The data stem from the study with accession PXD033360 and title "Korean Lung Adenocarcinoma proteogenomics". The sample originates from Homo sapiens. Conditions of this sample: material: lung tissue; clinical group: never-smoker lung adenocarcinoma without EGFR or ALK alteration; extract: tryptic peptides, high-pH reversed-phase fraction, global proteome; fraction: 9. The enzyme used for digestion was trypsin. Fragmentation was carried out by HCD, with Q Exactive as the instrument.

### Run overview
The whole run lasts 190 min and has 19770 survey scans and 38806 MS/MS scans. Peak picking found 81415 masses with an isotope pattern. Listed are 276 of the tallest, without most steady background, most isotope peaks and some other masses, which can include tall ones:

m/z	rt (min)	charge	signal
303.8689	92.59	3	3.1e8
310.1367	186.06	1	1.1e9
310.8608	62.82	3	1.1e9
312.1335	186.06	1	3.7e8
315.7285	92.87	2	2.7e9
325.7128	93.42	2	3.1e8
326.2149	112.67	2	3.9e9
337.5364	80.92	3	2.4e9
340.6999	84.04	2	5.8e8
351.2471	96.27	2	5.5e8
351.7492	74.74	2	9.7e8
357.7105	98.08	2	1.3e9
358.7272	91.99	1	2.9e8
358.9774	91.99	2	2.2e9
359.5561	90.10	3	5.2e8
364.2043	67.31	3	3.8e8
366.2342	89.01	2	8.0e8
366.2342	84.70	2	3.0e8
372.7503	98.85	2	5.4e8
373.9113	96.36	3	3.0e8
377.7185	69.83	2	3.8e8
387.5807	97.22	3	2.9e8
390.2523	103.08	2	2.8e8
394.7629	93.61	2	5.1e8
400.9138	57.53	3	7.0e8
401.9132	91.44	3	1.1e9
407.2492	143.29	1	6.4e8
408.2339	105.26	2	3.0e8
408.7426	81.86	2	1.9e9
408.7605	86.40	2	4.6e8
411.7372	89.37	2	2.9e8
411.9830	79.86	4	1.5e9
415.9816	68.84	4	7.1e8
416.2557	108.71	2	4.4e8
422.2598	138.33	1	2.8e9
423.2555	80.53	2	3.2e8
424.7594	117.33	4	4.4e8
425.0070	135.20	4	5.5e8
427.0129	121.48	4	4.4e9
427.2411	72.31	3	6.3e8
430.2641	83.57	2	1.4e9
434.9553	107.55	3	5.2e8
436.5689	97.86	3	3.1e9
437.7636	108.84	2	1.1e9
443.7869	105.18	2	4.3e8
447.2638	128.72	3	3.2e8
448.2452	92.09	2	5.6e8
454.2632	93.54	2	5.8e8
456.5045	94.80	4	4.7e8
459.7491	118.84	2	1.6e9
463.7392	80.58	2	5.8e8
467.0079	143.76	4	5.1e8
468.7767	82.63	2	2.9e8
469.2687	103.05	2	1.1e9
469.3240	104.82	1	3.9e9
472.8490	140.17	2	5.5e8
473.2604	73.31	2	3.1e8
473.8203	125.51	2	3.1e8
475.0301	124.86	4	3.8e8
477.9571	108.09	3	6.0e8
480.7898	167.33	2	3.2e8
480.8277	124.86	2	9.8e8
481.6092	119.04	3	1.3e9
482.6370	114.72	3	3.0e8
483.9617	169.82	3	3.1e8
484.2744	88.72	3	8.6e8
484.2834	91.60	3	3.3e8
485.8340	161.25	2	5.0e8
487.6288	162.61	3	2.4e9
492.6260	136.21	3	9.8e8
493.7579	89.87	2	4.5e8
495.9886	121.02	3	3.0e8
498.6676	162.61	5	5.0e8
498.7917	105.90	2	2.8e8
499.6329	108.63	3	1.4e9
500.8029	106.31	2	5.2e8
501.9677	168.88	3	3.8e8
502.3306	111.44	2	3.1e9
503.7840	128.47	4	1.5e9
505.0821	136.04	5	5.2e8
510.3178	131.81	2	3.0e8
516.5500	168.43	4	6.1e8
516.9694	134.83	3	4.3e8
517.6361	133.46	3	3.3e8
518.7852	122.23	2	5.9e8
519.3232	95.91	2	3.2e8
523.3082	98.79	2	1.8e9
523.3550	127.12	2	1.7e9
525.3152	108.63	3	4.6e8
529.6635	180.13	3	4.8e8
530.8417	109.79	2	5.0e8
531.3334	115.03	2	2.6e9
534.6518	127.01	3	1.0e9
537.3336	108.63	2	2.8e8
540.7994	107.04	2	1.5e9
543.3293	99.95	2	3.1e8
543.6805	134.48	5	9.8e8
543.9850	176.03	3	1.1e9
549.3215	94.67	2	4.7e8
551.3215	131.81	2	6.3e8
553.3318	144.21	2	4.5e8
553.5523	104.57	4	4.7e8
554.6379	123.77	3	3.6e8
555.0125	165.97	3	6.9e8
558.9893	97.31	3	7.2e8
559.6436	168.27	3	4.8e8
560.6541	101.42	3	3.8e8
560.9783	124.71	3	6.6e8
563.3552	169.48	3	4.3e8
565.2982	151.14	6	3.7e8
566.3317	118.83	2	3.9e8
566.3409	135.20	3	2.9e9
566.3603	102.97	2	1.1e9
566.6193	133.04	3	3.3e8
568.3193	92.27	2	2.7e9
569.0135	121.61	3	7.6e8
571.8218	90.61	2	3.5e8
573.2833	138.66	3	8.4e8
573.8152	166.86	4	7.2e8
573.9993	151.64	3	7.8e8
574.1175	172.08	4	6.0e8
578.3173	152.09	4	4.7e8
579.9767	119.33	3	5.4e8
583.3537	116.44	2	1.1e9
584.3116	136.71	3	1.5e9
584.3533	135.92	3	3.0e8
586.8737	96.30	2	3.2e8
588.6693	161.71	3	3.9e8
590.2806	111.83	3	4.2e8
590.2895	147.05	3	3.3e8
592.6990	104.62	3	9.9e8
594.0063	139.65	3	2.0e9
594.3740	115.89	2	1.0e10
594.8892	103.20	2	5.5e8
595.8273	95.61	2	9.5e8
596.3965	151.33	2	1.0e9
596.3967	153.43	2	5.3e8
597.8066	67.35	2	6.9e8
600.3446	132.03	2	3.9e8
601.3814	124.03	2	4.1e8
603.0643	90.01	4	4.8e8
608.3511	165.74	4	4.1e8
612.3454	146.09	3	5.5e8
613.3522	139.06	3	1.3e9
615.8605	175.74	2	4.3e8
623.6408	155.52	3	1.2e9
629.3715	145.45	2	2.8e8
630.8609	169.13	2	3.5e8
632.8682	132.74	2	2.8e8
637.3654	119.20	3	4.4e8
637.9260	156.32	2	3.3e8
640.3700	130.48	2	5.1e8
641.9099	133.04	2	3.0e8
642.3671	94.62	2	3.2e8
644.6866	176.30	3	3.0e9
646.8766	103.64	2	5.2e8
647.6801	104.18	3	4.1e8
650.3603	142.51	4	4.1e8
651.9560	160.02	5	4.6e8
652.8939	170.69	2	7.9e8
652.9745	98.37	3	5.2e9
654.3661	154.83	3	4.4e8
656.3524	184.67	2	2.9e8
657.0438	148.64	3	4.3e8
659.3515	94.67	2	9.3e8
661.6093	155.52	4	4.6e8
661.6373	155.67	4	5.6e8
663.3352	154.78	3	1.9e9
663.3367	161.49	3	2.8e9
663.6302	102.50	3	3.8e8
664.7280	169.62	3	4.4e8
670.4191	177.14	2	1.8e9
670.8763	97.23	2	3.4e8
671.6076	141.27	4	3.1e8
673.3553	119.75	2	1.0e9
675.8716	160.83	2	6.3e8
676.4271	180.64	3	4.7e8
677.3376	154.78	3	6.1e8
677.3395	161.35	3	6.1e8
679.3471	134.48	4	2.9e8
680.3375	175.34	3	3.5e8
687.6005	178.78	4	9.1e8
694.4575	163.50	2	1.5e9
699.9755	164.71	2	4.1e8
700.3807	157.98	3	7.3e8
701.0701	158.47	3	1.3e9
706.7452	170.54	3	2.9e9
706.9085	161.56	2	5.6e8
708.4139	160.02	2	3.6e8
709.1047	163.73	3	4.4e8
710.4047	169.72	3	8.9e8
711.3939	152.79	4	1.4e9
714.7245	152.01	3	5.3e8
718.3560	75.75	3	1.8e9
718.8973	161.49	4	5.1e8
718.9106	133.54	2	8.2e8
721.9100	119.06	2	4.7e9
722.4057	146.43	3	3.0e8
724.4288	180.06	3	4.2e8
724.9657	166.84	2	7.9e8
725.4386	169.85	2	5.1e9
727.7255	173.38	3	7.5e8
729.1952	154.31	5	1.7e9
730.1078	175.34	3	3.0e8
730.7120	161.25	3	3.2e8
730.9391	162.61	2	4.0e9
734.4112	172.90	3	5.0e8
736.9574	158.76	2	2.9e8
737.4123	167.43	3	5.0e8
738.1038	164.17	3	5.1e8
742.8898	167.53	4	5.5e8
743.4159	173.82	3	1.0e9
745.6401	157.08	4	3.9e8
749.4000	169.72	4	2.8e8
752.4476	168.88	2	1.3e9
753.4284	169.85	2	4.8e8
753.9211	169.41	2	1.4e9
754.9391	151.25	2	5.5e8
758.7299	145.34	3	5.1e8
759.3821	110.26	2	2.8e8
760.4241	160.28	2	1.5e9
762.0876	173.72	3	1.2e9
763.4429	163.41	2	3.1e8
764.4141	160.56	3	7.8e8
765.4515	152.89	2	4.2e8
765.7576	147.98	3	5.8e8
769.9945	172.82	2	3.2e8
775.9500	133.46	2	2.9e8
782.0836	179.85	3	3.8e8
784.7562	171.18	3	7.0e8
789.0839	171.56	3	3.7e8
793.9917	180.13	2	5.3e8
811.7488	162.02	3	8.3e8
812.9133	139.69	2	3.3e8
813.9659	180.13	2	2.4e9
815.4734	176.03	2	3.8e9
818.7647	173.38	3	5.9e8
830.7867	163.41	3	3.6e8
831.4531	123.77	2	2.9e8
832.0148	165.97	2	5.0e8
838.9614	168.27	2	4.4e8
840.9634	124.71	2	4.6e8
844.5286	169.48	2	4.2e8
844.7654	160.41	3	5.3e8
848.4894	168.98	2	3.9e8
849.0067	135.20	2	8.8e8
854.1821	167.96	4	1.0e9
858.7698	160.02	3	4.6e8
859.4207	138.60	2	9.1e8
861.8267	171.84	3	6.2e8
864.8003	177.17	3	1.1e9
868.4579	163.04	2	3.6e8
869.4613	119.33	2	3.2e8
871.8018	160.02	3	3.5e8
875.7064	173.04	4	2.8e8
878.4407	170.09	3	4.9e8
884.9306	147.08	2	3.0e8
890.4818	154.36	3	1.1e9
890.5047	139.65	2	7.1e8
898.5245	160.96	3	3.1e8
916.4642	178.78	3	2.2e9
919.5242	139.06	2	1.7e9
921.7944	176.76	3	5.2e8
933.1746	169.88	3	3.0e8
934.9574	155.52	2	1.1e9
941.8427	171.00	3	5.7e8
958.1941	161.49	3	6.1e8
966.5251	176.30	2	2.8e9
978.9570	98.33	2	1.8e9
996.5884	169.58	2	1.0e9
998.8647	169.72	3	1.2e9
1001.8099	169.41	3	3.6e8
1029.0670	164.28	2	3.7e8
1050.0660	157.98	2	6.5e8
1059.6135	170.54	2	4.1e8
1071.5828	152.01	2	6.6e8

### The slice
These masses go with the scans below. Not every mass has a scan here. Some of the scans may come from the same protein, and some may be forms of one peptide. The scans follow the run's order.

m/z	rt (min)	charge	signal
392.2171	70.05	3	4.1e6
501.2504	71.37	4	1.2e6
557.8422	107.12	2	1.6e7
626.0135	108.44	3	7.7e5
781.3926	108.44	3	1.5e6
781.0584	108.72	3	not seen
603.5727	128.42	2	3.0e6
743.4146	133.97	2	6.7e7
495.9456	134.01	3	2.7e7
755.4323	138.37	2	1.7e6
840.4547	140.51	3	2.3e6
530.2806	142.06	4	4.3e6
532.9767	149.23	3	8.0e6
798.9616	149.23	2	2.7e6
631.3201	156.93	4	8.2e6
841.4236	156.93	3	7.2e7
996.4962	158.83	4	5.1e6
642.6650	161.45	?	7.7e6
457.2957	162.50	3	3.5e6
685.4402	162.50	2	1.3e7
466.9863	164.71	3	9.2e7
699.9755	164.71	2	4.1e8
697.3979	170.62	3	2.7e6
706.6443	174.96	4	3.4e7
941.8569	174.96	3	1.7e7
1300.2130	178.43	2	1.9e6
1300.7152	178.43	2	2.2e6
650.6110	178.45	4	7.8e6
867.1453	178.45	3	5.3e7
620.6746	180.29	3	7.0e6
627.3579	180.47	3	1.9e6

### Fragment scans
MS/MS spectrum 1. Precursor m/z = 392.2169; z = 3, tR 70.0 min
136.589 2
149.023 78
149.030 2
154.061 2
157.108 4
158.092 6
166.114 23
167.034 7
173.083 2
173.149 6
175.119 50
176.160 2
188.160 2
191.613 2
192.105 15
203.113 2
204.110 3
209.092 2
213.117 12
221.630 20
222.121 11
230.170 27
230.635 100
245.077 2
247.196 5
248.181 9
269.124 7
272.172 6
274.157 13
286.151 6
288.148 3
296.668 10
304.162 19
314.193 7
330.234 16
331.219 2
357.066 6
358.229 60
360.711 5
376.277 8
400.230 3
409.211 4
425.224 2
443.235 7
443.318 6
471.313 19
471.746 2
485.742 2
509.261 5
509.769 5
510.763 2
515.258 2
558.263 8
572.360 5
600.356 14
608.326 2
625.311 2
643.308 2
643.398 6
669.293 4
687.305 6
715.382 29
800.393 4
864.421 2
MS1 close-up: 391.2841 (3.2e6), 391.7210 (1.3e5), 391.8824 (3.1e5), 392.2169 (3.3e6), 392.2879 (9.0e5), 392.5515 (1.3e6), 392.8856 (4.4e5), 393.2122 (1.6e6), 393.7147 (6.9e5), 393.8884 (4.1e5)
Peak assignments: y3(2+) (230.635), b1 (358.229), y1 (175.119), b4 (715.382), intact tag (230.170), y2(2+) (166.114), y3-18(2+) (221.630), b2 (471.313), a1 (330.234), b3 (600.356), y3-17(2+) (222.121), y4-17 (558.263), y3-17 (443.235), y2-17 (314.193), y1-17 (158.092), internal ER (286.151), y5-17 (687.305), a2 (443.318), a3 (572.360), y6-17 (800.393), y6(2+) (409.211), y1-18 (157.108), y4(2+) (288.148), y2 (331.219), internal ED (245.077)
Ranking: {"[+229.1629]-QLEDERR": "very high"}

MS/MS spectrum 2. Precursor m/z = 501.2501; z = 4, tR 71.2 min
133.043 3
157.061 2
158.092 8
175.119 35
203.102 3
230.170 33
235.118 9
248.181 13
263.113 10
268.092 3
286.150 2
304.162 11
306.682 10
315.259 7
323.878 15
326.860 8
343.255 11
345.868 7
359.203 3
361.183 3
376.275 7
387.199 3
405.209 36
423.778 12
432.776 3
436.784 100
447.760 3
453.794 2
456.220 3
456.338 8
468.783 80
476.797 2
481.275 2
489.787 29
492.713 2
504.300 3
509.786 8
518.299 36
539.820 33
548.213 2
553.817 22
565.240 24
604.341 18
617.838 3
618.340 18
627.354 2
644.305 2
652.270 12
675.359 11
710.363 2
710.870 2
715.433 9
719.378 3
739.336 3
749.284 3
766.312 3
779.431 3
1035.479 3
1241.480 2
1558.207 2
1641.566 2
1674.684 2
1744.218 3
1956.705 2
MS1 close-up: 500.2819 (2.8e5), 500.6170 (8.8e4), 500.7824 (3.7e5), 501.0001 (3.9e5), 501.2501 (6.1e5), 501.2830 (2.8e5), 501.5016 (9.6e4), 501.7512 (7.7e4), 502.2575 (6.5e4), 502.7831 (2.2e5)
Peak assignments: y3 (405.209), b7(2+) (518.299), y1 (175.119), intact tag (230.170), b6(2+) (489.787), y4 (565.240), b8(2+) (553.817), b9(2+) (618.340), y5 (652.270), b1 (343.255), y2 (304.162), b10(2+) (675.359), b6(3+) (326.860), b2 (456.338), b7-17(2+) (509.786), y1-17 (158.092), b7(3+) (345.868), a1 (315.259), imm(C(cam)) (133.043), y3-18 (387.199), y6 (766.312), y6-17 (749.284), y4-17 (548.213), b11-17(2+) M+1 (710.870), y2-18 (286.150), b11-17(2+) (710.363), b6-17(2+) (481.275)
Ranking: {"[+229.1629]-IIHRNDGAENSC[+57.0215]TER isolated at M+1": "very high"}

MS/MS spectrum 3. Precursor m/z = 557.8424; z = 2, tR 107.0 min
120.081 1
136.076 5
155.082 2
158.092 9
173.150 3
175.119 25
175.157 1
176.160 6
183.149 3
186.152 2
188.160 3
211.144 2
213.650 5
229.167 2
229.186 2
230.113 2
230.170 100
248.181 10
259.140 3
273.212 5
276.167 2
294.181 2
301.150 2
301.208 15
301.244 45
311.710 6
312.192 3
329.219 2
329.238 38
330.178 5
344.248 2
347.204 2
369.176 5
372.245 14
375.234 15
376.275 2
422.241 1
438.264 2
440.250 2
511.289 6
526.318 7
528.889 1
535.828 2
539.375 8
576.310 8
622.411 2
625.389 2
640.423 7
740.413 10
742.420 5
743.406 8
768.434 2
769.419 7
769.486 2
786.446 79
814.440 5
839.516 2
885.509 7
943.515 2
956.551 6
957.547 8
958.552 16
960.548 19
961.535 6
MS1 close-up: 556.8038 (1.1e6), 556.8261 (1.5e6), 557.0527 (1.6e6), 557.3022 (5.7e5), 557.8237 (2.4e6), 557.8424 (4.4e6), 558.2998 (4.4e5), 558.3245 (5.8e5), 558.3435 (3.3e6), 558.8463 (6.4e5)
Peak assignments: intact tag (230.170), y7 (786.446), a1 (301.244), b1 (329.238), y1 (175.119), y1-17 (158.092), y5 (576.310), b3 (539.375), y7-17 (769.419), b4 (640.423), internal PLTQA (511.289), y3-17 (330.178), internal PL-28 (183.149), y2-17 (259.140), internal PLT (312.192), b4-18 (622.411), y3 (347.204), internal TQ (230.113), b6 (839.516), y7-18 (768.434), internal PLTQ (440.250), internal TQA (301.150), internal PL (211.144), internal PLT-18 (294.181), y2 (276.167)
Ranking: {"[+229.1629]-VPLTQATR": "very high"}

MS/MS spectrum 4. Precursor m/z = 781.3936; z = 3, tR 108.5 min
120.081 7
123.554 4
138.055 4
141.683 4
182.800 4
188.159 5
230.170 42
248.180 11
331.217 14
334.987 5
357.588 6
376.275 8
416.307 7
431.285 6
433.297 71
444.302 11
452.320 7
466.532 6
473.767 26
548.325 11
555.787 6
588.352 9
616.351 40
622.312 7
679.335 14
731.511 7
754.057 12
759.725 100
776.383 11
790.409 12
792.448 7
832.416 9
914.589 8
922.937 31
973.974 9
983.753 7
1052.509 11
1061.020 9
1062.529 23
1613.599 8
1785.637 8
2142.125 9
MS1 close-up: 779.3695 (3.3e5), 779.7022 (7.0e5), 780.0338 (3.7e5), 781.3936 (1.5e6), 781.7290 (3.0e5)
Peak assignments: p-64(3+) (759.725), y2 (433.297), intact tag (230.170), b4 (616.351), y6(2+) (473.767), b1 (331.217), y3 (548.325), b2 (444.302), a4 (588.352), y1 (376.275), imm(F) (120.081), a2 (416.307)
Ranking: {"[+229.1629]-TIGDM[+15.9949]FQNQDRNQDGK[+229.1629] isolated at M+1": "very high"}

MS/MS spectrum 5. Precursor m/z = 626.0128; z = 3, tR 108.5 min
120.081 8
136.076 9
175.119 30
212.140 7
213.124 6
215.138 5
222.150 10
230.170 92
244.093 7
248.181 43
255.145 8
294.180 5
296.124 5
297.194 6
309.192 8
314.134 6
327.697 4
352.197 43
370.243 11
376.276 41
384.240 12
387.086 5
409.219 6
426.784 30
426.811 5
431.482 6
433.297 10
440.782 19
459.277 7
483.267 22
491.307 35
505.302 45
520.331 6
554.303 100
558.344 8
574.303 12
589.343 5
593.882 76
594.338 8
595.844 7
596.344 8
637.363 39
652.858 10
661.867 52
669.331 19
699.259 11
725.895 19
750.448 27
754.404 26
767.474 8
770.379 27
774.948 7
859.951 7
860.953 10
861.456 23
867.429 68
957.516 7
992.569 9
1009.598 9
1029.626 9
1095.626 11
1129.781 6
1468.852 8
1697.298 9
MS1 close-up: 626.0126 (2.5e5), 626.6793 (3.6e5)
Peak assignments: y6 (554.303), intact tag (230.170), y9 (867.429), b11(2+) (661.867), b8(2+) (505.302), y3-17 (352.197), b5-17 (637.363), y1 (175.119), y8 (770.379), b6-17 (750.448), b14(2+) (754.404), y5 (483.267), y7 (669.331), b7(2+) (440.782), b13(2+) (725.895), b6(2+) (384.240), b11-18(2+) (652.858), b2(2+) (222.150), b8 (1009.598), b8-17 (992.569), b10-17(2+) M+1 (596.344), b6 (767.474), y2-17 (255.145), b10-17(2+) (595.844), internal DAG (244.093), y4-17 (409.219), internal PTD (314.134), internal PTD-18 (296.124), b5(2+) (327.697)
Ranking: {"[+229.1629]-GRGPGLLEPTDAGGPPR": "very high"}

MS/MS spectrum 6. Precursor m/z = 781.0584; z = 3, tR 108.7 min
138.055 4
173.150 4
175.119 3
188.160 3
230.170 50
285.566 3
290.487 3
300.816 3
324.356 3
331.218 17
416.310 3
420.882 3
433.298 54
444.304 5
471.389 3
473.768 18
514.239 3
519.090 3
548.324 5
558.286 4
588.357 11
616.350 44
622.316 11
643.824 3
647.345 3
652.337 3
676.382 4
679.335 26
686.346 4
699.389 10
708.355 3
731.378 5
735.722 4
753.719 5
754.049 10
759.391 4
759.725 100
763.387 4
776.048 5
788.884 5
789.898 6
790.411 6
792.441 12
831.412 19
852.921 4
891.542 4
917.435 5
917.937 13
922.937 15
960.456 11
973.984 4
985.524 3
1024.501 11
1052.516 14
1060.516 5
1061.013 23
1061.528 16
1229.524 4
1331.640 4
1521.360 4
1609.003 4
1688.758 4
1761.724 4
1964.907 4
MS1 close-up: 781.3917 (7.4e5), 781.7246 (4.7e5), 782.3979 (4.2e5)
Peak assignments: p-64(3+) (759.725), y2 (433.298), intact tag (230.170), b4 (616.350), y6(2+) (473.768), b1 (331.218), a4 (588.357), b5-64 (699.389), y11(2+) (789.898), y3 (548.324), b2 (444.304), y4 (676.382), b5 (763.387), b10-64 (1331.640), a2 (416.310), internal NQDR (514.239), y9(2+) (652.337), y9-17(2+) (643.824)
Ranking: {"[+229.1629]-TIGDM[+15.9949]FQNQDRNQDGK[+229.1629]": "very high"}

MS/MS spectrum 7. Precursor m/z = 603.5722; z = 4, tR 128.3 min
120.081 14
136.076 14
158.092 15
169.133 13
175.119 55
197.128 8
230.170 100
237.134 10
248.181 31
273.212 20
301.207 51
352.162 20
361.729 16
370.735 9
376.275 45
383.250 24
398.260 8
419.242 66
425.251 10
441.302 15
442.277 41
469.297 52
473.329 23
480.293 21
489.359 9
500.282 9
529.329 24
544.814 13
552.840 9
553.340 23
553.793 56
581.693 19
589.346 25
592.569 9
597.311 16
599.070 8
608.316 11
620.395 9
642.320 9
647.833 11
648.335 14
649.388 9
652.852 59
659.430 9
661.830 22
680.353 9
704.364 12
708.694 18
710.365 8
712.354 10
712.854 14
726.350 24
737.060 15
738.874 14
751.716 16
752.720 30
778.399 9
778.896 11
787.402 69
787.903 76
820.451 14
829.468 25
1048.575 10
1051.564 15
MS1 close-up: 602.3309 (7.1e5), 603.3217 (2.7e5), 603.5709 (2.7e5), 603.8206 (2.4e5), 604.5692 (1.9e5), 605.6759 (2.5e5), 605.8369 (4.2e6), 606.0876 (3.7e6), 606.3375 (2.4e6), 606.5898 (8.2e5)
Peak assignments: intact tag (230.170), y14(2+) M+1 (787.903), y14(2+) (787.402), b6(2+) (419.242), y11(2+) (652.852), b9(2+) (553.793), y1 (175.119), b3 (469.297), b1 (301.207), y4 (442.277), y7-17 (829.468), y5 (589.346), b12(2+) (726.350), b11(2+) (661.830), y8(2+) (480.293), a1 (273.212), b5(2+) (361.729), b10(2+) (597.311), y1-17 (158.092), a3 (441.302), imm(F) (120.081), y13(2+) (738.874), b6-17 (820.451), y9(2+) (544.814), y14-18(2+) M+1 (778.896), y4-17 (425.251), internal ELTR (500.282), y14-18(2+) (778.399), p-17(4+) (599.070), y12(2+) (710.365), b2 (398.260)
Ranking: {"[+229.1629]-APAPRDPGDSEELTRFPGLR isolated at M+1": "very high"}

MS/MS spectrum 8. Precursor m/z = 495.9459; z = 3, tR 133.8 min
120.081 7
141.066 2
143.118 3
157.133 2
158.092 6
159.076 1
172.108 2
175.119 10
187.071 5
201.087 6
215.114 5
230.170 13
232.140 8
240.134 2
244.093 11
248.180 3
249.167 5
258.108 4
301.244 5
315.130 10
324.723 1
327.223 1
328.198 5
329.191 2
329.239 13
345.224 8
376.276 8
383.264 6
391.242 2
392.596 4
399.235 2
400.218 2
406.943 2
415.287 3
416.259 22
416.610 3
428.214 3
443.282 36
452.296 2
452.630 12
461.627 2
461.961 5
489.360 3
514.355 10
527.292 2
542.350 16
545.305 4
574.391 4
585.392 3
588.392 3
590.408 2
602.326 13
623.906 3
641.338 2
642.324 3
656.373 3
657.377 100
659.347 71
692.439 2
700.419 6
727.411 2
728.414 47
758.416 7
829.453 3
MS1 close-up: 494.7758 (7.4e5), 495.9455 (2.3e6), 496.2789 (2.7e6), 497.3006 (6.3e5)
Peak assignments: b4 (657.377), y7 (659.347), b5 (728.414), b2 (443.282), y4 (416.259), b3 (542.350), intact tag (230.170), y6 (602.326), b1 (329.239), internal GGE (244.093), internal GGEA (315.130), a3 (514.355), y1 (175.119), y3 (345.224), y2 (232.140), y8 (758.416), y1-17 (158.092), internal EA (201.087), a5 (700.419), y2-17 (215.114), a1 (301.244), internal DA (187.071), y3-17 (328.198), y5 (545.305), internal GEA (258.108), a2 (415.287), y9 (829.453), y7-17 (642.324), y4-17 (399.235), y7-18 (641.338), y5-18 (527.292), internal DA-28 (159.076)
Ranking: {"[+229.1629]-VNVDAVGGEALGR": "very high"}

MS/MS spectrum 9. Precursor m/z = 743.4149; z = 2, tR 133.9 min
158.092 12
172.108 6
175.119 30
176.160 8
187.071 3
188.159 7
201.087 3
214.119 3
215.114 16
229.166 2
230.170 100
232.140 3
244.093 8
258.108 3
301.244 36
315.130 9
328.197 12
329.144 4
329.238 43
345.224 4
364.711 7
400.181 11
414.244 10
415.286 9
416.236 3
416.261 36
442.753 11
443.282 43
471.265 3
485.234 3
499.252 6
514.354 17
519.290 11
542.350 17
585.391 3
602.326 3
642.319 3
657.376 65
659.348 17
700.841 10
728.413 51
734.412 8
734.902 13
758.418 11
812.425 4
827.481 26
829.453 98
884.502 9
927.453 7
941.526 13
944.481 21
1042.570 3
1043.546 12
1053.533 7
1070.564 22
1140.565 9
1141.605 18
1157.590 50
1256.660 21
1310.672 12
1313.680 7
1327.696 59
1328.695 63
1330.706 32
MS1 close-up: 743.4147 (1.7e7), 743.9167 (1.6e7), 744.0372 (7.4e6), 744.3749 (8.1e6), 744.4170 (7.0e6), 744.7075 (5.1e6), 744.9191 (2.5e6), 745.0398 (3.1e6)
The same neutral mass as scan 8, in a different charge state and at about the same time. The peaks in common include scan 8's y1, y2, y3, y4, y6, y7, y8 and y9.
Peak assignments: intact tag (230.170), y9 (829.453), b4 (657.376), b5 (728.413), y12 (1157.590), b1 (329.238), b2 (443.282), y4 (416.261), a1 (301.244), y1 (175.119), b6 (827.481), b9 (1070.564), y10 (944.481), b10 (1141.605), b3 (542.350), a3 (514.354), y7 (659.348), y2-17 (215.114), b8 (941.526), p-17(2+) (734.902), y11 (1043.546), y3-17 (328.197), y1-17 (158.092), internal NVDA (400.181), y8 (758.418), b7 (884.502), y12-17 (1140.565), a2 (415.286), internal GGEA (315.130), p-18(2+) (734.412), internal GGE (244.093), y10-17 (927.453), b9-17 (1053.533), internal NVD (329.144), y3 (345.224), y9-17 (812.425), y2 (232.140), a9 (1042.570), y6 (602.326), internal NV (214.119), y7-17 (642.319), internal DA (187.071), internal GEA (258.108), internal EA (201.087)
Ranking: {"[+229.1629]-VNVDAVGGEALGR": "very high"}

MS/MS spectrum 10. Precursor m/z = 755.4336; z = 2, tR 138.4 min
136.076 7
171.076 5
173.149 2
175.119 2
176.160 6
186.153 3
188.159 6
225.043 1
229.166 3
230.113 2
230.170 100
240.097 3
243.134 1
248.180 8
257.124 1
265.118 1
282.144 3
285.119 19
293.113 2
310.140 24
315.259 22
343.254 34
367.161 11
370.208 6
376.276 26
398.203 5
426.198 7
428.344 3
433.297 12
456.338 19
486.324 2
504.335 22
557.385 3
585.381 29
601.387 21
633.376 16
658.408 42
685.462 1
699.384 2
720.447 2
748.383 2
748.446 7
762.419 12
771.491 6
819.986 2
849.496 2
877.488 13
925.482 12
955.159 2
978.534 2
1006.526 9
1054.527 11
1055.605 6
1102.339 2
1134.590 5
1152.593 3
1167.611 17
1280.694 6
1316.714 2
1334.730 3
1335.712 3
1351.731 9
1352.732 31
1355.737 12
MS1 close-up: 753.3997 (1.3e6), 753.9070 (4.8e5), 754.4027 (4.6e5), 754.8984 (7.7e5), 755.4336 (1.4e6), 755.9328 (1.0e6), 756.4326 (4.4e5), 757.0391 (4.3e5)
Peak assignments: intact tag (230.170), b1 (343.254), b3 (585.381), y1 (376.276), y2 (504.335), a1 (315.259), b2 (456.338), y7 (1167.611), y3 (633.376), b5 (877.488), y5 (925.482), y4 (762.419), y6 (1054.527), b6 (1006.526), b4 (748.446), imm(Y) (136.076), b7 (1134.590), a2 (428.344), a3 (557.385), a6 (978.534), a5 (849.496), internal EY (293.113), a4 (720.447), y2-18 (486.324), internal EY-28 (265.118), internal LE (243.134)
Ranking: {"[+229.1629]-ILEYEEQK[+229.1629]": "very high"}

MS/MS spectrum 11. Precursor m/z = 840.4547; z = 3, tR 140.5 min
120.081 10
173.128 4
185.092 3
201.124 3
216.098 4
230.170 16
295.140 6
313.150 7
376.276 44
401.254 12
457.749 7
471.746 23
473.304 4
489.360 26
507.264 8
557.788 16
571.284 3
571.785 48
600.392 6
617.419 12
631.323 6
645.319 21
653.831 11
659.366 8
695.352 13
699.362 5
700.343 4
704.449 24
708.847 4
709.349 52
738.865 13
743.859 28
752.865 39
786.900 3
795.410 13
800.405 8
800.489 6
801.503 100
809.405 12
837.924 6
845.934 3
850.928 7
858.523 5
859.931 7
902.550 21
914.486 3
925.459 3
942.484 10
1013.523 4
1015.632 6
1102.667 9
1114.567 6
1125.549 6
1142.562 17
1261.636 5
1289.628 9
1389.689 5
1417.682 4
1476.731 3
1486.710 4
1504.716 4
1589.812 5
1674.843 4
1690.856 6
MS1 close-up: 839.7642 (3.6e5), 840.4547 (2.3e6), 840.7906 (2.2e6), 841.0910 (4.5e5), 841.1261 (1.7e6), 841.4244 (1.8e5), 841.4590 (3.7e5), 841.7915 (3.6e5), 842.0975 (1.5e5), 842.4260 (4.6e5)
Peak assignments: y5 (801.503), b11(2+) (709.349), b9(2+) (571.785), y1 (376.276), b12(2+) (752.865), b12-18(2+) (743.859), y2 (489.360), y4 (704.449), b7(2+) (471.746), b10(2+) (645.319), y6 (902.550), b9 (1142.562), intact tag (230.170), y5(2+) (401.254), y3 (617.419), b13(2+) (809.405), b7 (942.484), imm(F) (120.081), b10 (1289.628), y8 (1102.667), b13-18(2+) (800.405), b8(2+) (507.264), b4 (659.366), internal PSQ (313.150), b14-18(2+) (850.928), b14(2+) (859.931), a9 (1114.567), y7 (1015.632), internal PSQ-18 (295.140), y3-17 (600.392), a10 (1261.636), b5-17 (699.362), a11 (1389.689), b8 (1013.523), b11 (1417.682), b2 (473.304), b12 (1504.716), b11-18(2+) (700.343), internal SL-28 (173.128), internal QS (216.098), b12-18 (1486.710), b7-17 (925.459), a12 (1476.731), internal PS (185.092), a7 (914.486), internal SL (201.124)
Ranking: {"[+229.1629]-SRGEGPEAEFQSLTPSQIK[+229.1629]": "very high"}

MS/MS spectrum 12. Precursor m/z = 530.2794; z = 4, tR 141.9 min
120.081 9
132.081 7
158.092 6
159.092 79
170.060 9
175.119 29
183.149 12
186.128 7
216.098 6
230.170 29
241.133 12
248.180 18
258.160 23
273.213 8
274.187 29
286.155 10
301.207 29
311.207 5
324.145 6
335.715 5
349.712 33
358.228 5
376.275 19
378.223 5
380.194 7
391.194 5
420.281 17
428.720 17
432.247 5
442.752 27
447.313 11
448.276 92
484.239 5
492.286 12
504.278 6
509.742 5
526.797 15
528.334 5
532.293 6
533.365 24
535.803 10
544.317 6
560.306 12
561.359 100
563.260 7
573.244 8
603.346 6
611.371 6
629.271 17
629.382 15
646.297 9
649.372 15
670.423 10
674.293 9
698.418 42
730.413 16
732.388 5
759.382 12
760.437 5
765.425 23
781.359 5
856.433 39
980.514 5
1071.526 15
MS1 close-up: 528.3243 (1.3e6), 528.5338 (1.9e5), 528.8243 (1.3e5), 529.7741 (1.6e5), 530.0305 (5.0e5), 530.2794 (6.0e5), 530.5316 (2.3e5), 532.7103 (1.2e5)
Peak assignments: b3 (561.359), b2 (448.276), imm(W) (159.092), b4 (698.418), y7-64 (856.433), b4(2+) (349.712), intact tag (230.170), y1 (175.119), b1 (301.207), y2 (274.187), b5(2+) (442.752), a3 (533.365), internal WV-28 (258.160), a2 (420.281), b7-18(2+) (526.797), y9-64 (1071.526), y6-64 (759.382), b6(2+) (492.286), b7(2+) (535.803), a4 (670.423), internal WV (286.155), y5-64 (646.297), imm(F) (120.081), a1 (273.213), y4 (563.260), internal SQ (216.098), y1-17 (158.092), internal HW (324.145)
Ranking: {"[+229.1629]-AFIHWVSQPLM[+15.9949]C[+57.0215]EVR": "high"}

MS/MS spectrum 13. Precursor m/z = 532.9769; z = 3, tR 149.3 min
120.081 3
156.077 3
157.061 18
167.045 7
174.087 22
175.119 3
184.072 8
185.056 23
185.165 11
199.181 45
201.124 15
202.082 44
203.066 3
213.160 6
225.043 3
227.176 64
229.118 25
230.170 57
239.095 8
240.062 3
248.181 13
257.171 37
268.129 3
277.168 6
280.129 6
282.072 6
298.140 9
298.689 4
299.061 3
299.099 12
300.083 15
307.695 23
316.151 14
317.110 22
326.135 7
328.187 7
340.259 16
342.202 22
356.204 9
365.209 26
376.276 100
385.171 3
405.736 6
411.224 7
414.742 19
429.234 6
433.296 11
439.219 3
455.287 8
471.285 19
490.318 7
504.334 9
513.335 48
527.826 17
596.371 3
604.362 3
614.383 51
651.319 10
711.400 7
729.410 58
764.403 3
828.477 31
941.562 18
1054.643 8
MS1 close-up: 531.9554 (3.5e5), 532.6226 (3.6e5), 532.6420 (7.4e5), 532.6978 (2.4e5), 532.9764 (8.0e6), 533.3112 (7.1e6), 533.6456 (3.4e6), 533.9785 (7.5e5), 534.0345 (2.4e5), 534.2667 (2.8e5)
Peak assignments: y1 (376.276), internal LL (227.176), y4 (729.410), intact tag (230.170), y3 (614.383), y2 (513.335), internal LL-28 (199.181), b2 (202.082), y2(2+) (257.171), y5 (828.477), y4(2+) (365.209), internal DL (229.118), b2-17 (185.056), y3(2+) (307.695), a2 (174.087), b3 (317.110), internal DLL (342.202), y5(2+) (414.742), y6(2+) (471.285), y6 (941.562), y7(2+) (527.826), internal LLL (340.259), b3-17 (300.083), internal DL-28 (201.124), internal SDL (316.151), b3-18 (299.099), internal LV-28 (185.165), y4-18(2+) (356.204), internal SDL-18 (298.140), y7 (1054.643), b2-18 (184.072), internal DLLL (455.287), internal LVD (328.187), y4-18 (711.400), y5-18(2+) (405.736), internal SDLL (429.234), internal LV (213.160), y3-18(2+) (298.689), y3-18 (596.371), internal SD (203.066)
Ranking: {"NSDLLLLVDTHK[+229.1629]": "very high"}

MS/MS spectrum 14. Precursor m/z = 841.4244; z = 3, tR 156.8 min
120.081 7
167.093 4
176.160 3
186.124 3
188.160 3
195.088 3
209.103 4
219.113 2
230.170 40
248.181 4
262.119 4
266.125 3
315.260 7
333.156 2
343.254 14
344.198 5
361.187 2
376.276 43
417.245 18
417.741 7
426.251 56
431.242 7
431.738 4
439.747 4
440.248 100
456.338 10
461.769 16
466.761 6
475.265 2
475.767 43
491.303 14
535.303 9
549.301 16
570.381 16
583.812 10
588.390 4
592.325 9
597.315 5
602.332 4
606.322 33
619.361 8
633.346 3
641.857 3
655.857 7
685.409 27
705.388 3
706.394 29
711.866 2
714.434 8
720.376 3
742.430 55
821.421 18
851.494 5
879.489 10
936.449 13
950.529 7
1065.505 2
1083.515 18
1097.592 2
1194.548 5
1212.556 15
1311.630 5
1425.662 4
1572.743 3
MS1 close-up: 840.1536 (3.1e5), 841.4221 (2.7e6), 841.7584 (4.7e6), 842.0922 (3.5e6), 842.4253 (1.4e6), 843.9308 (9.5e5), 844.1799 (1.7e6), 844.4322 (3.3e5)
Peak assignments: b6(2+) (440.248), b5 (742.430), b7(2+) (475.767), y1 (376.276), intact tag (230.170), b9(2+) (606.322), y4 (706.394), b4 (685.409), y7 (1083.515), y5 (821.421), b3 (570.381), b8(2+) (549.301), y8 (1212.556), y2 (491.303), b1 (343.254), y6 (936.449), b2 (456.338), b6 (879.489), a5 (714.434), y3 (619.361), imm(F) (120.081), b6-18(2+) (431.242), b7 (950.529), a1 (315.260), b10(2+) (655.857), b7-18(2+) (466.761), b9-18(2+) (597.315), y8-18 (1194.548), y9 (1311.630), a6 (851.494), internal FN (262.119), y3-17 (602.332), internal GH-28 (167.093), internal HA (209.103), y10 (1425.662), b6-17(2+) (431.738), internal GH (195.088), internal GHA (266.125), b11(2+) (720.376), y11 (1572.743), b11-17(2+) (711.866), internal AFN (333.156), internal AF (219.113), b8 (1097.592), y7-18 (1065.505), internal FNV (361.187)
Ranking: {"[+229.1629]-ILNN[+0.9840]GHAFNVEFDDSQDK[+229.1629]": "very high"}

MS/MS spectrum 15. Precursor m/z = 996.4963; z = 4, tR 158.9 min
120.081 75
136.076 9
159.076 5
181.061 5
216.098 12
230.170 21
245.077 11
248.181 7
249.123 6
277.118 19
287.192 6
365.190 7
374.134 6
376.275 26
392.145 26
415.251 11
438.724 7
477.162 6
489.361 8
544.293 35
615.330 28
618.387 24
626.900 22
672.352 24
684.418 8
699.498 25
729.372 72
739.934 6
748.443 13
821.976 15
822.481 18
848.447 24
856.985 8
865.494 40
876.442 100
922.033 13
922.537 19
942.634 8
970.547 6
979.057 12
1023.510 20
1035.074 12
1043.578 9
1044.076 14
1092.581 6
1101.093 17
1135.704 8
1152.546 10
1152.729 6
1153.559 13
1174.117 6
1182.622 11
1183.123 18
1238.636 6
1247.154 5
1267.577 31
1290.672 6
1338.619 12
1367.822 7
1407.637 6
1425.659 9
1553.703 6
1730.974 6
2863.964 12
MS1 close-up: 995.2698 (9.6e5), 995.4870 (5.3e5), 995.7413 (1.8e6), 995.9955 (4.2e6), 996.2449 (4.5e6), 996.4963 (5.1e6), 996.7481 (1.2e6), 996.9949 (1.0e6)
Peak assignments: b7 (876.442), imm(F) (120.081), b6 (729.372), b3 (544.293), b10 (1267.577), b4 (615.330), internal FED (392.145), y1 (376.275), y4 (699.498), a7 (848.447), b5 (672.352), intact tag (230.170), b8 (1023.510), internal FE (277.118), b9 M+1 (1153.559), internal SQ (216.098), b11 (1338.619), b2 (415.251), internal ED (245.077), b9 (1152.546), b12 (1425.659), imm(Y) (136.076), y2 (489.361), y6 (942.634), y10-64 (1367.822), b12-18 (1407.637), y8-17 (1152.729), internal FE-28 (249.123), b13 (1553.703), b1 (287.192), internal FED-18 (374.134), internal AS (159.076)
Ranking: {"[+229.1629]-GQEAGGFFEDASQYDENLSFQDM[+15.9949]NLSRPLLK[+229.1629] isolated at M+2": "high"}

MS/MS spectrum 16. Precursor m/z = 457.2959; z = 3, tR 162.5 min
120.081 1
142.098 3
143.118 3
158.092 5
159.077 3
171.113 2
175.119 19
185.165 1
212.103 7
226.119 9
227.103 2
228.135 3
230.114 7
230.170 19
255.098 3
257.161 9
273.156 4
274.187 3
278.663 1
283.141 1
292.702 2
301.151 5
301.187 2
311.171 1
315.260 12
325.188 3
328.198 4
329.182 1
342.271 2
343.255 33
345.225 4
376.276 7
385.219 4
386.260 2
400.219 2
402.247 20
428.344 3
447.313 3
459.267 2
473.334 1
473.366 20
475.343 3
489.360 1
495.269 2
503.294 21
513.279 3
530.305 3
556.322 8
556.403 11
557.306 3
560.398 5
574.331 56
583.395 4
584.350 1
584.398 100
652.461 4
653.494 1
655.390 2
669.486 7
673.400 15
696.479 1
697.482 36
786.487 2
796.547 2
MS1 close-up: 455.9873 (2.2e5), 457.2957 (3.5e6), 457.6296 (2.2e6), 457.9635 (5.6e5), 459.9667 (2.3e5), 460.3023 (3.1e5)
Peak assignments: b3 (584.398), y6 (574.331), b4 (697.482), b1 (343.255), y5 (503.294), y4 (402.247), y1 (175.119), intact tag (230.170), y7 (673.400), a1 (315.260), a3 (556.403), y2-17 (257.161), y6-18 (556.322), internal ATG (230.114), a4 (669.486), internal ATG-18 (212.103), internal ATGA (301.151), y1-17 (158.092), y3-17 (328.198), y4-17 (385.219), y3 (345.225), a2 (428.344), y2 (274.187), internal VA-28 (143.118), y6-17 (557.306), internal TG (159.077), internal GAV (228.135), internal VA (171.113), y8 (786.487), b5 (796.547), y7-18 (655.390), internal VATG (329.182), y6-18(2+) (278.663)
Ranking: {"[+229.1629]-ILQLVATGAVR": "very high"}

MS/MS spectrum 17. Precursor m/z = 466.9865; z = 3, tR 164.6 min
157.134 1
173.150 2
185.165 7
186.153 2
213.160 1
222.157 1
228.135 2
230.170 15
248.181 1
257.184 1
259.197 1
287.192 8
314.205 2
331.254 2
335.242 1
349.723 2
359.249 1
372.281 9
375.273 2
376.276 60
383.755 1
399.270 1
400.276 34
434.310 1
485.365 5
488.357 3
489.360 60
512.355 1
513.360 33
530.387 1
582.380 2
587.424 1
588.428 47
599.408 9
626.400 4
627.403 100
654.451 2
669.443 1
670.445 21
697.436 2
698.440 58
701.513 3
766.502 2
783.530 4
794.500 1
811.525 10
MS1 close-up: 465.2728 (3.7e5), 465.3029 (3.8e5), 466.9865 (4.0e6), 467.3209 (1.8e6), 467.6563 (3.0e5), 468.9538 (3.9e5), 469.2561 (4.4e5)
Peak assignments: b4 (627.403), y1 (376.276), y2 (489.360), b5 (698.440), y3 (588.428), b2 (400.276), b3 (513.360), a5 (670.445), intact tag (230.170), b6 (811.525), a4 (599.408), a2 (372.281), b1 (287.192), internal IV-28 (185.165), a3 (485.365), a6 (783.530), y4 (701.513), internal LN (228.135), y1-17 (359.249), internal IV (213.160), a1 (259.197), b6-17 (794.500)
Ranking: {"[+229.1629]-GLLNAIVIK[+229.1629]": "very high"}

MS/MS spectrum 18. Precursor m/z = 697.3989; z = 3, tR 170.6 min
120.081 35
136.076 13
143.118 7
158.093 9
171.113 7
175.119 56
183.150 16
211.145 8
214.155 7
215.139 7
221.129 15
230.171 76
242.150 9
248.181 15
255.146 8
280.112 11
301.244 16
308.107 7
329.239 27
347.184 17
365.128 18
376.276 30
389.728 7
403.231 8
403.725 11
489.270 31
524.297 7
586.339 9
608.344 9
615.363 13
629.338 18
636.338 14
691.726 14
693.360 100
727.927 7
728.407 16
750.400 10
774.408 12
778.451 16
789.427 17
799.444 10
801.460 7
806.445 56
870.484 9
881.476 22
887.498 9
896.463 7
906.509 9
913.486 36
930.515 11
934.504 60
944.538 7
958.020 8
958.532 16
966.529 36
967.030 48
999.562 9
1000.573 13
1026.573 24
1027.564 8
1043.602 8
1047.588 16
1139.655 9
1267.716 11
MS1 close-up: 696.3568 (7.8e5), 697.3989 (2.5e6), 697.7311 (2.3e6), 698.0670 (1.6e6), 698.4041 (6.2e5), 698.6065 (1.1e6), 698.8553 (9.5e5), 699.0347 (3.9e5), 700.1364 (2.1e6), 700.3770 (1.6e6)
Peak assignments: b4 (693.360), intact tag (230.171), b6 (934.504), y1 (175.119), b5 (806.445), y8-17 (913.486), imm(F) (120.081), b2 (489.270), b1 (329.239), y9-17 (1026.573), y15(2+) (881.476), internal C[+57.0215]FG (365.128), y5-17 (629.338), b7 (1047.588), a1 (301.244), a5 (778.451), y6-17 (728.407), b15(2+) (958.532), p-17(3+) (691.726), b3 (636.338), y8 (930.515), y11-17 (1267.716), internal C[+57.0215]F-28 (280.112), y7-17 (799.444), y10-17 (1139.655), internal IQ (242.150), y1-17 (158.093), a6 (906.509), a3 (608.344), y3 (403.231), y9 (1043.602), y14(2+) (801.460), internal GI-28 (143.118), internal IQ-28 (214.155), y13(2+) (727.927), internal C[+57.0215]F (308.107), internal GI (171.113)
Ranking: {"[+229.1629]-VC[+57.0215]FGIQLLNAVSRVER": "very high"}

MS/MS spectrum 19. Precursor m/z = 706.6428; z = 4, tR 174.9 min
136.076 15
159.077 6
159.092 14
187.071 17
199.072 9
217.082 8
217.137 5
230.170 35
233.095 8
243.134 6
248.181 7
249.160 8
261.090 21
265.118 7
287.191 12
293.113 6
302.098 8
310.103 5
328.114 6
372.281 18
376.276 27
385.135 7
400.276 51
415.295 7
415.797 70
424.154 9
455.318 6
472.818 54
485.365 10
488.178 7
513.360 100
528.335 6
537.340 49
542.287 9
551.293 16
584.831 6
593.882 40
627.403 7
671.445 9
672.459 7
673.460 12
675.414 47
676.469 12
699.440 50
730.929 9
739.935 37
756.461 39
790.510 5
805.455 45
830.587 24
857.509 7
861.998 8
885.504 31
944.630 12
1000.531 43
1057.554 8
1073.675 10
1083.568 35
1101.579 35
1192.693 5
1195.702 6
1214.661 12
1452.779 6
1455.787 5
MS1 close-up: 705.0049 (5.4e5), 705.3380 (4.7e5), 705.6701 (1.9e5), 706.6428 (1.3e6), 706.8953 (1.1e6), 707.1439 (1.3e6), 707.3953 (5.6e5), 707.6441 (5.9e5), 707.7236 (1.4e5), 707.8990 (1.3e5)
Peak assignments: b3 (513.360), y3(2+) (415.797), y4(2+) (472.818), b2 (400.276), b4 (699.440), y5(2+) (537.340), y7(2+) (675.414), y9(2+) (805.455), b7 (1000.531), y6(2+) (593.882), b5 (756.461), y8(2+) (739.935), b8-18 (1083.568), b8 (1101.579), intact tag (230.170), b6 (885.504), y1 (376.276), y3 (830.587), internal ME (261.090), a2 (372.281), internal GE (187.071), imm(Y) (136.076), imm(W) (159.092), y4 (944.630), b1 (287.191), b9 (1214.661), a3 (485.365), y5 (1073.675), a4 (671.445), y8-18(2+) (730.929), internal DT-18 (199.072), internal MEY (424.154), internal GED (302.098), y10(2+) (861.998), internal DT (217.082), internal ME-28 (233.095), internal EY-28 (265.118), a6 (857.509), internal WGED (488.178), y5-18(2+) (528.335), internal EY (293.113), internal PK[+229.1629] (455.318), internal GE-28 (159.077), internal LE (243.134)
Ranking: {"[+229.1629]-GIIWGEDTLMEYLENPK[+229.1629]K[+229.1629]": "very high"}

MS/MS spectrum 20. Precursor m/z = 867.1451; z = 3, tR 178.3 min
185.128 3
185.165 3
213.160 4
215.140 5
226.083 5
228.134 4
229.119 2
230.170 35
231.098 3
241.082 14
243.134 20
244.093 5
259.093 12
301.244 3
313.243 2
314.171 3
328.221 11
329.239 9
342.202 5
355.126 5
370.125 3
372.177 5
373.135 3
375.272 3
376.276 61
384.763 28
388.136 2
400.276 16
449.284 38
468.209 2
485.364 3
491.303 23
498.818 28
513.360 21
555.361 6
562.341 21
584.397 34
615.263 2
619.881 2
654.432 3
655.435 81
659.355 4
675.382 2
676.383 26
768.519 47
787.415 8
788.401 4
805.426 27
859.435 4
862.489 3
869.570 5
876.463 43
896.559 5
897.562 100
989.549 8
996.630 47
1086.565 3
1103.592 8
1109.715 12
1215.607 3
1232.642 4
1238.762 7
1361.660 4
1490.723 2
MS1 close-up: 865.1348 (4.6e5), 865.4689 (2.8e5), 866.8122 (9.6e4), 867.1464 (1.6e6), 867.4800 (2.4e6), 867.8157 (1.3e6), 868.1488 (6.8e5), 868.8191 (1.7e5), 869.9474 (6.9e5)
Peak assignments: b7 (897.562), b5 (655.435), y1 (376.276), b6 (768.519), b8 (996.630), y6 (876.463), intact tag (230.170), b4 (584.397), y5 (805.426), y4 (676.383), y2 (491.303), b3 (513.360), y3 (562.341), internal LE (243.134), b2 (400.276), internal EE-18 (241.082), b9 (1109.715), internal EE (259.093), b1 (329.239), y7 (989.549), y5-18 (787.415), y8 (1103.592), b10 (1238.762), internal LEE (372.177), internal LE-28 (215.140), a7 (869.570), internal EN (244.093), internal LEV (342.202), internal EN-18 (226.083), internal EEN-18 (355.126), internal VL (213.160), internal NL (228.134), y9 (1232.642), y4-17 (659.355), y5-17 (788.401), y6-17 (859.435), a3 (485.364), internal EEE-18 (370.125), internal AI (185.128), a1 (301.244), internal EEN (373.135), y9-17 (1215.607), y8-17 (1086.565), internal EE-28 (231.098), internal ALE (314.171), internal VL-28 (185.165), internal EV (229.119), y11 (1490.723), internal EEE (388.136)
Ranking: {"[+229.1629]-VAIAALEVLEEENLAENADK[+229.1629]": "very high"}

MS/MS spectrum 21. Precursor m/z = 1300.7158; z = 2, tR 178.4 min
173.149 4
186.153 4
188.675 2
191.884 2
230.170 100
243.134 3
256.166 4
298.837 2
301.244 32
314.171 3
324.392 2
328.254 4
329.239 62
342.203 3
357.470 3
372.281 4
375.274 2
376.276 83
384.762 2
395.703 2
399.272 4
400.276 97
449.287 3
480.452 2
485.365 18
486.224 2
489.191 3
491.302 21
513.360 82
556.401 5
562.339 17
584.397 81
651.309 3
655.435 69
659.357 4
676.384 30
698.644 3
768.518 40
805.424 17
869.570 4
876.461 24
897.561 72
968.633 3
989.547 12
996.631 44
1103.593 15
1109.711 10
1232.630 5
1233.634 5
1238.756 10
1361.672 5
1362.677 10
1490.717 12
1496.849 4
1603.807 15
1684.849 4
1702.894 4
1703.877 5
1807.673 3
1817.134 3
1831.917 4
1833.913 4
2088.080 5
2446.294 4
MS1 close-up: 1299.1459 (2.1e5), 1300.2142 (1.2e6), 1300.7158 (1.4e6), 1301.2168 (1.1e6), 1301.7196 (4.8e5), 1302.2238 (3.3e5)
Peak assignments: intact tag (230.170), b2 (400.276), y1 (376.276), b3 (513.360), b4 (584.397), b7 (897.561), b5 (655.435), b1 (329.239), b8 (996.631), b6 (768.518), a1 (301.244), y4 (676.384), y6 (876.461), y2 (491.302), a3 (485.365), y3 (562.339), y5 (805.424), y8 (1103.593), y12 (1603.807), y11 (1490.717), y7 (989.547), b10 (1238.756), b9 (1109.711), y10 M+1 (1362.677), y9 M+1 (1233.634), y10 (1361.672), a4 (556.401), y9 (1232.630), a2 (372.281), y14 (1831.917), a7 (869.570), y4-17 (659.357), b12 (1496.849), internal AIA (256.166), y13-18 (1684.849), internal LEV (342.203), a8 (968.633), internal LE (243.134), internal ALE (314.171), internal EENL (486.224)
Ranking: {"[+229.1629]-VAIAALEVLEEENLAENADK[+229.1629] isolated at M+1": "very high"}

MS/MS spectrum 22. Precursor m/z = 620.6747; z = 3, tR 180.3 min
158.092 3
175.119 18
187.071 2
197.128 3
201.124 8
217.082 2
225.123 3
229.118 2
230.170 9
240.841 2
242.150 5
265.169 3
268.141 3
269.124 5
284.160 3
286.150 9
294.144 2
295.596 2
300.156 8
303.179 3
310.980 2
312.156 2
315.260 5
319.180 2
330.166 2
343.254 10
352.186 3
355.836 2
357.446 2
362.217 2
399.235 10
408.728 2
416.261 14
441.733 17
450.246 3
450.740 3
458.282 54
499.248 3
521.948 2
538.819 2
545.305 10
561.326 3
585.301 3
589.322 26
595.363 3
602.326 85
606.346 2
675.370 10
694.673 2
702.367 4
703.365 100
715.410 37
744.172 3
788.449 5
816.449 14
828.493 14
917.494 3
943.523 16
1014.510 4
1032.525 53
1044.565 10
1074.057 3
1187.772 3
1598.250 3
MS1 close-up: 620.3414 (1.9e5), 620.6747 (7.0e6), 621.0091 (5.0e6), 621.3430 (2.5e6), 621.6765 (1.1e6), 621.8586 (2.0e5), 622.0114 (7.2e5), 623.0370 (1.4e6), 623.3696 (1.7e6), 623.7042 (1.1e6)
Peak assignments: b4 (703.365), y5 (602.326), b2 (458.282), b7 (1032.525), y6 (715.410), b3 (589.322), y1 (175.119), y8 (943.523), y3 (416.261), b5 (816.449), y7 (828.493), b1 (343.254), a4 (675.370), y4 (545.305), y3-17 (399.235), y9 (1044.565), intact tag (230.170), y2-17 (286.150), internal LGE (300.156), internal DL-28 (201.124), internal LQ (242.150), a1 (315.260), a5 (788.449), b7-18 (1014.510), a3 (561.326), y2 (303.179), b6 (917.494), y1-17 (158.092), y5-17 (585.301), internal LTD (330.166), internal GE (187.071), internal DL (229.118), internal LTD-18 (312.156), internal TD (217.082)
Ranking: {"[+229.1629]-IDMNLTDLLGELQR": "very high"}

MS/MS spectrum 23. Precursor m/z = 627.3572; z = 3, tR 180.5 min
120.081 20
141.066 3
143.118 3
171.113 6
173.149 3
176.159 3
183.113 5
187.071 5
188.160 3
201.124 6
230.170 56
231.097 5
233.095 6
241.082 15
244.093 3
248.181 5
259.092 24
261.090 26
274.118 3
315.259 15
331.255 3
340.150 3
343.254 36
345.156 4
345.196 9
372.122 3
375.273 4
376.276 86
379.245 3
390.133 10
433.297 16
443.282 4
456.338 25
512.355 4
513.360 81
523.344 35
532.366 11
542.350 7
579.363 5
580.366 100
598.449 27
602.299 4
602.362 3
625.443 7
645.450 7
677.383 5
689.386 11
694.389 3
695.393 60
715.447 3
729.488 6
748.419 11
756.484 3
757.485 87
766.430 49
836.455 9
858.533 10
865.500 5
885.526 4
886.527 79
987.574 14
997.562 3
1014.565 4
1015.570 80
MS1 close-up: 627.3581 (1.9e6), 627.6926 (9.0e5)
Peak assignments: y3 (580.366), b5 (757.485), y1 (376.276), b3 (513.360), b7 (1015.570), b6 (886.527), y4 (695.393), intact tag (230.170), y5 (766.430), b1 (343.254), y2 (523.344), internal ME (261.090), b2 (456.338), internal EE (259.092), imm(F) (120.081), a1 (315.259), internal EE-18 (241.082), a7 (987.574), y5-18 (748.419), internal MEE (390.133), a6 (858.533), internal ME-28 (233.095), internal IG (171.113), a5 (729.488), y4-18 (677.383), y6 (865.500), internal AD (187.071), internal EE-28 (231.097), internal ADG (244.093), internal MEE-18 (372.122), internal IG-28 (143.118), b7-18 (997.562)
Ranking: {"[+229.1629]-IIGIMEEVADGFK[+229.1629]": "very high"}

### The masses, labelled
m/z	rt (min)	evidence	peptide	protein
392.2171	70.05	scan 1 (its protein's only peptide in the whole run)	[+229.1629]-QLEDERR	PALM (rests on one peptide)
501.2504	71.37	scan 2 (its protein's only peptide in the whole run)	[+229.1629]-IIHRNDGAENSC[+57.0215]TER isolated at M+1	GTF3C5 (rests on one peptide)
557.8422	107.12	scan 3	[+229.1629]-VPLTQATR	SEC23A
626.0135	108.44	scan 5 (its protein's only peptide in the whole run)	[+229.1629]-GRGPGLLEPTDAGGPPR	SCARF2 (rests on one peptide)
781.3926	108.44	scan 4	[+229.1629]-TIGDM[+15.9949]FQNQDRNQDGK[+229.1629] isolated at M+1	FKBP10
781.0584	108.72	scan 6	[+229.1629]-TIGDM[+15.9949]FQNQDRNQDGK[+229.1629]	FKBP10
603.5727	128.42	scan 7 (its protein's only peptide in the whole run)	[+229.1629]-APAPRDPGDSEELTRFPGLR isolated at M+1	C1orf198 (rests on one peptide)
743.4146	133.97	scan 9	[+229.1629]-VNVDAVGGEALGR	HBD (or a close relative)
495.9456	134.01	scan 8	[+229.1629]-VNVDAVGGEALGR	HBD (or a close relative)
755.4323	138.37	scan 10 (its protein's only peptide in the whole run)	[+229.1629]-ILEYEEQK[+229.1629]	DENND2D (rests on one peptide)
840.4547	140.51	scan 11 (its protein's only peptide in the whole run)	[+229.1629]-SRGEGPEAEFQSLTPSQIK[+229.1629]	C1orf198 (rests on one peptide)
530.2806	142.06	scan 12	[+229.1629]-AFIHWVSQPLM[+15.9949]C[+57.0215]EVR	QARS1
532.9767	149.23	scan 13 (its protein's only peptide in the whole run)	NSDLLLLVDTHK[+229.1629]	GOLM2 (rests on one peptide)
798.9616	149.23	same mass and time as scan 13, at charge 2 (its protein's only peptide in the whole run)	NSDLLLLVDTHK[+229.1629]	GOLM2 (rests on one peptide)
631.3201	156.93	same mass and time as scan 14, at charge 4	[+229.1629]-ILNN[+0.9840]GHAFNVEFDDSQDK[+229.1629]	CA2
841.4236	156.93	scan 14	[+229.1629]-ILNN[+0.9840]GHAFNVEFDDSQDK[+229.1629]	CA2
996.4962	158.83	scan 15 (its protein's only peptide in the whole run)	[+229.1629]-GQEAGGFFEDASQYDENLSFQDM[+15.9949]NLSRPLLK[+229.1629] isolated at M+2	DDX27 (rests on one peptide)
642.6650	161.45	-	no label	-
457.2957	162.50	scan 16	[+229.1629]-ILQLVATGAVR	QARS1
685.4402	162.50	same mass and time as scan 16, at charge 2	[+229.1629]-ILQLVATGAVR	QARS1
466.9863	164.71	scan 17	[+229.1629]-GLLNAIVIK[+229.1629]	OAT
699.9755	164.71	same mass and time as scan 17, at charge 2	[+229.1629]-GLLNAIVIK[+229.1629]	OAT
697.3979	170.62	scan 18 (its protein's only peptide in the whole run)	[+229.1629]-VC[+57.0215]FGIQLLNAVSRVER	MGLL (rests on one peptide)
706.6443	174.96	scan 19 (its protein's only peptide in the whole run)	[+229.1629]-GIIWGEDTLMEYLENPK[+229.1629]K[+229.1629]	CYCS (rests on one peptide)
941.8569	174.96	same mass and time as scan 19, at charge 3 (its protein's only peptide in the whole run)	[+229.1629]-GIIWGEDTLMEYLENPK[+229.1629]K[+229.1629]	CYCS (rests on one peptide)
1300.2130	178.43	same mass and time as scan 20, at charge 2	[+229.1629]-VAIAALEVLEEENLAENADK[+229.1629]	OAT
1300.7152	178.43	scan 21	[+229.1629]-VAIAALEVLEEENLAENADK[+229.1629] isolated at M+1	OAT
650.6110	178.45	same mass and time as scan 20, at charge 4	[+229.1629]-VAIAALEVLEEENLAENADK[+229.1629]	OAT
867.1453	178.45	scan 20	[+229.1629]-VAIAALEVLEEENLAENADK[+229.1629]	OAT
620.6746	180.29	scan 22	[+229.1629]-IDMNLTDLLGELQR	SEC23A (or a close relative)
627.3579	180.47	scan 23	[+229.1629]-IIGIMEEVADGFK[+229.1629]	MSH6

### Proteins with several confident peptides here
- Scans 3 and 22: 2 peptides of Protein transport protein Sec23A (SEC23A, Q15436). These scans cover residues 209-216 and 236-249 of its 765 residues. 1 of the peptides could also come from a close relative.
- Scans 7 and 11: 2 peptides of Uncharacterized protein C1orf198 (C1orf198, Q9H425). These scans cover residues 79-98 and 198-216 of its 327 residues.
- Scans 12 and 16: 2 peptides of Glutamine--tRNA ligase (QARS1, P47897). These scans cover residues 499-509 and 676-690 of its 775 residues.
- Scans 17, 20 and 21: 2 peptides of Ornithine aminotransferase, mitochondrial (OAT, P04181). These scans cover residues 332-351 and 375-383 of its 439 residues.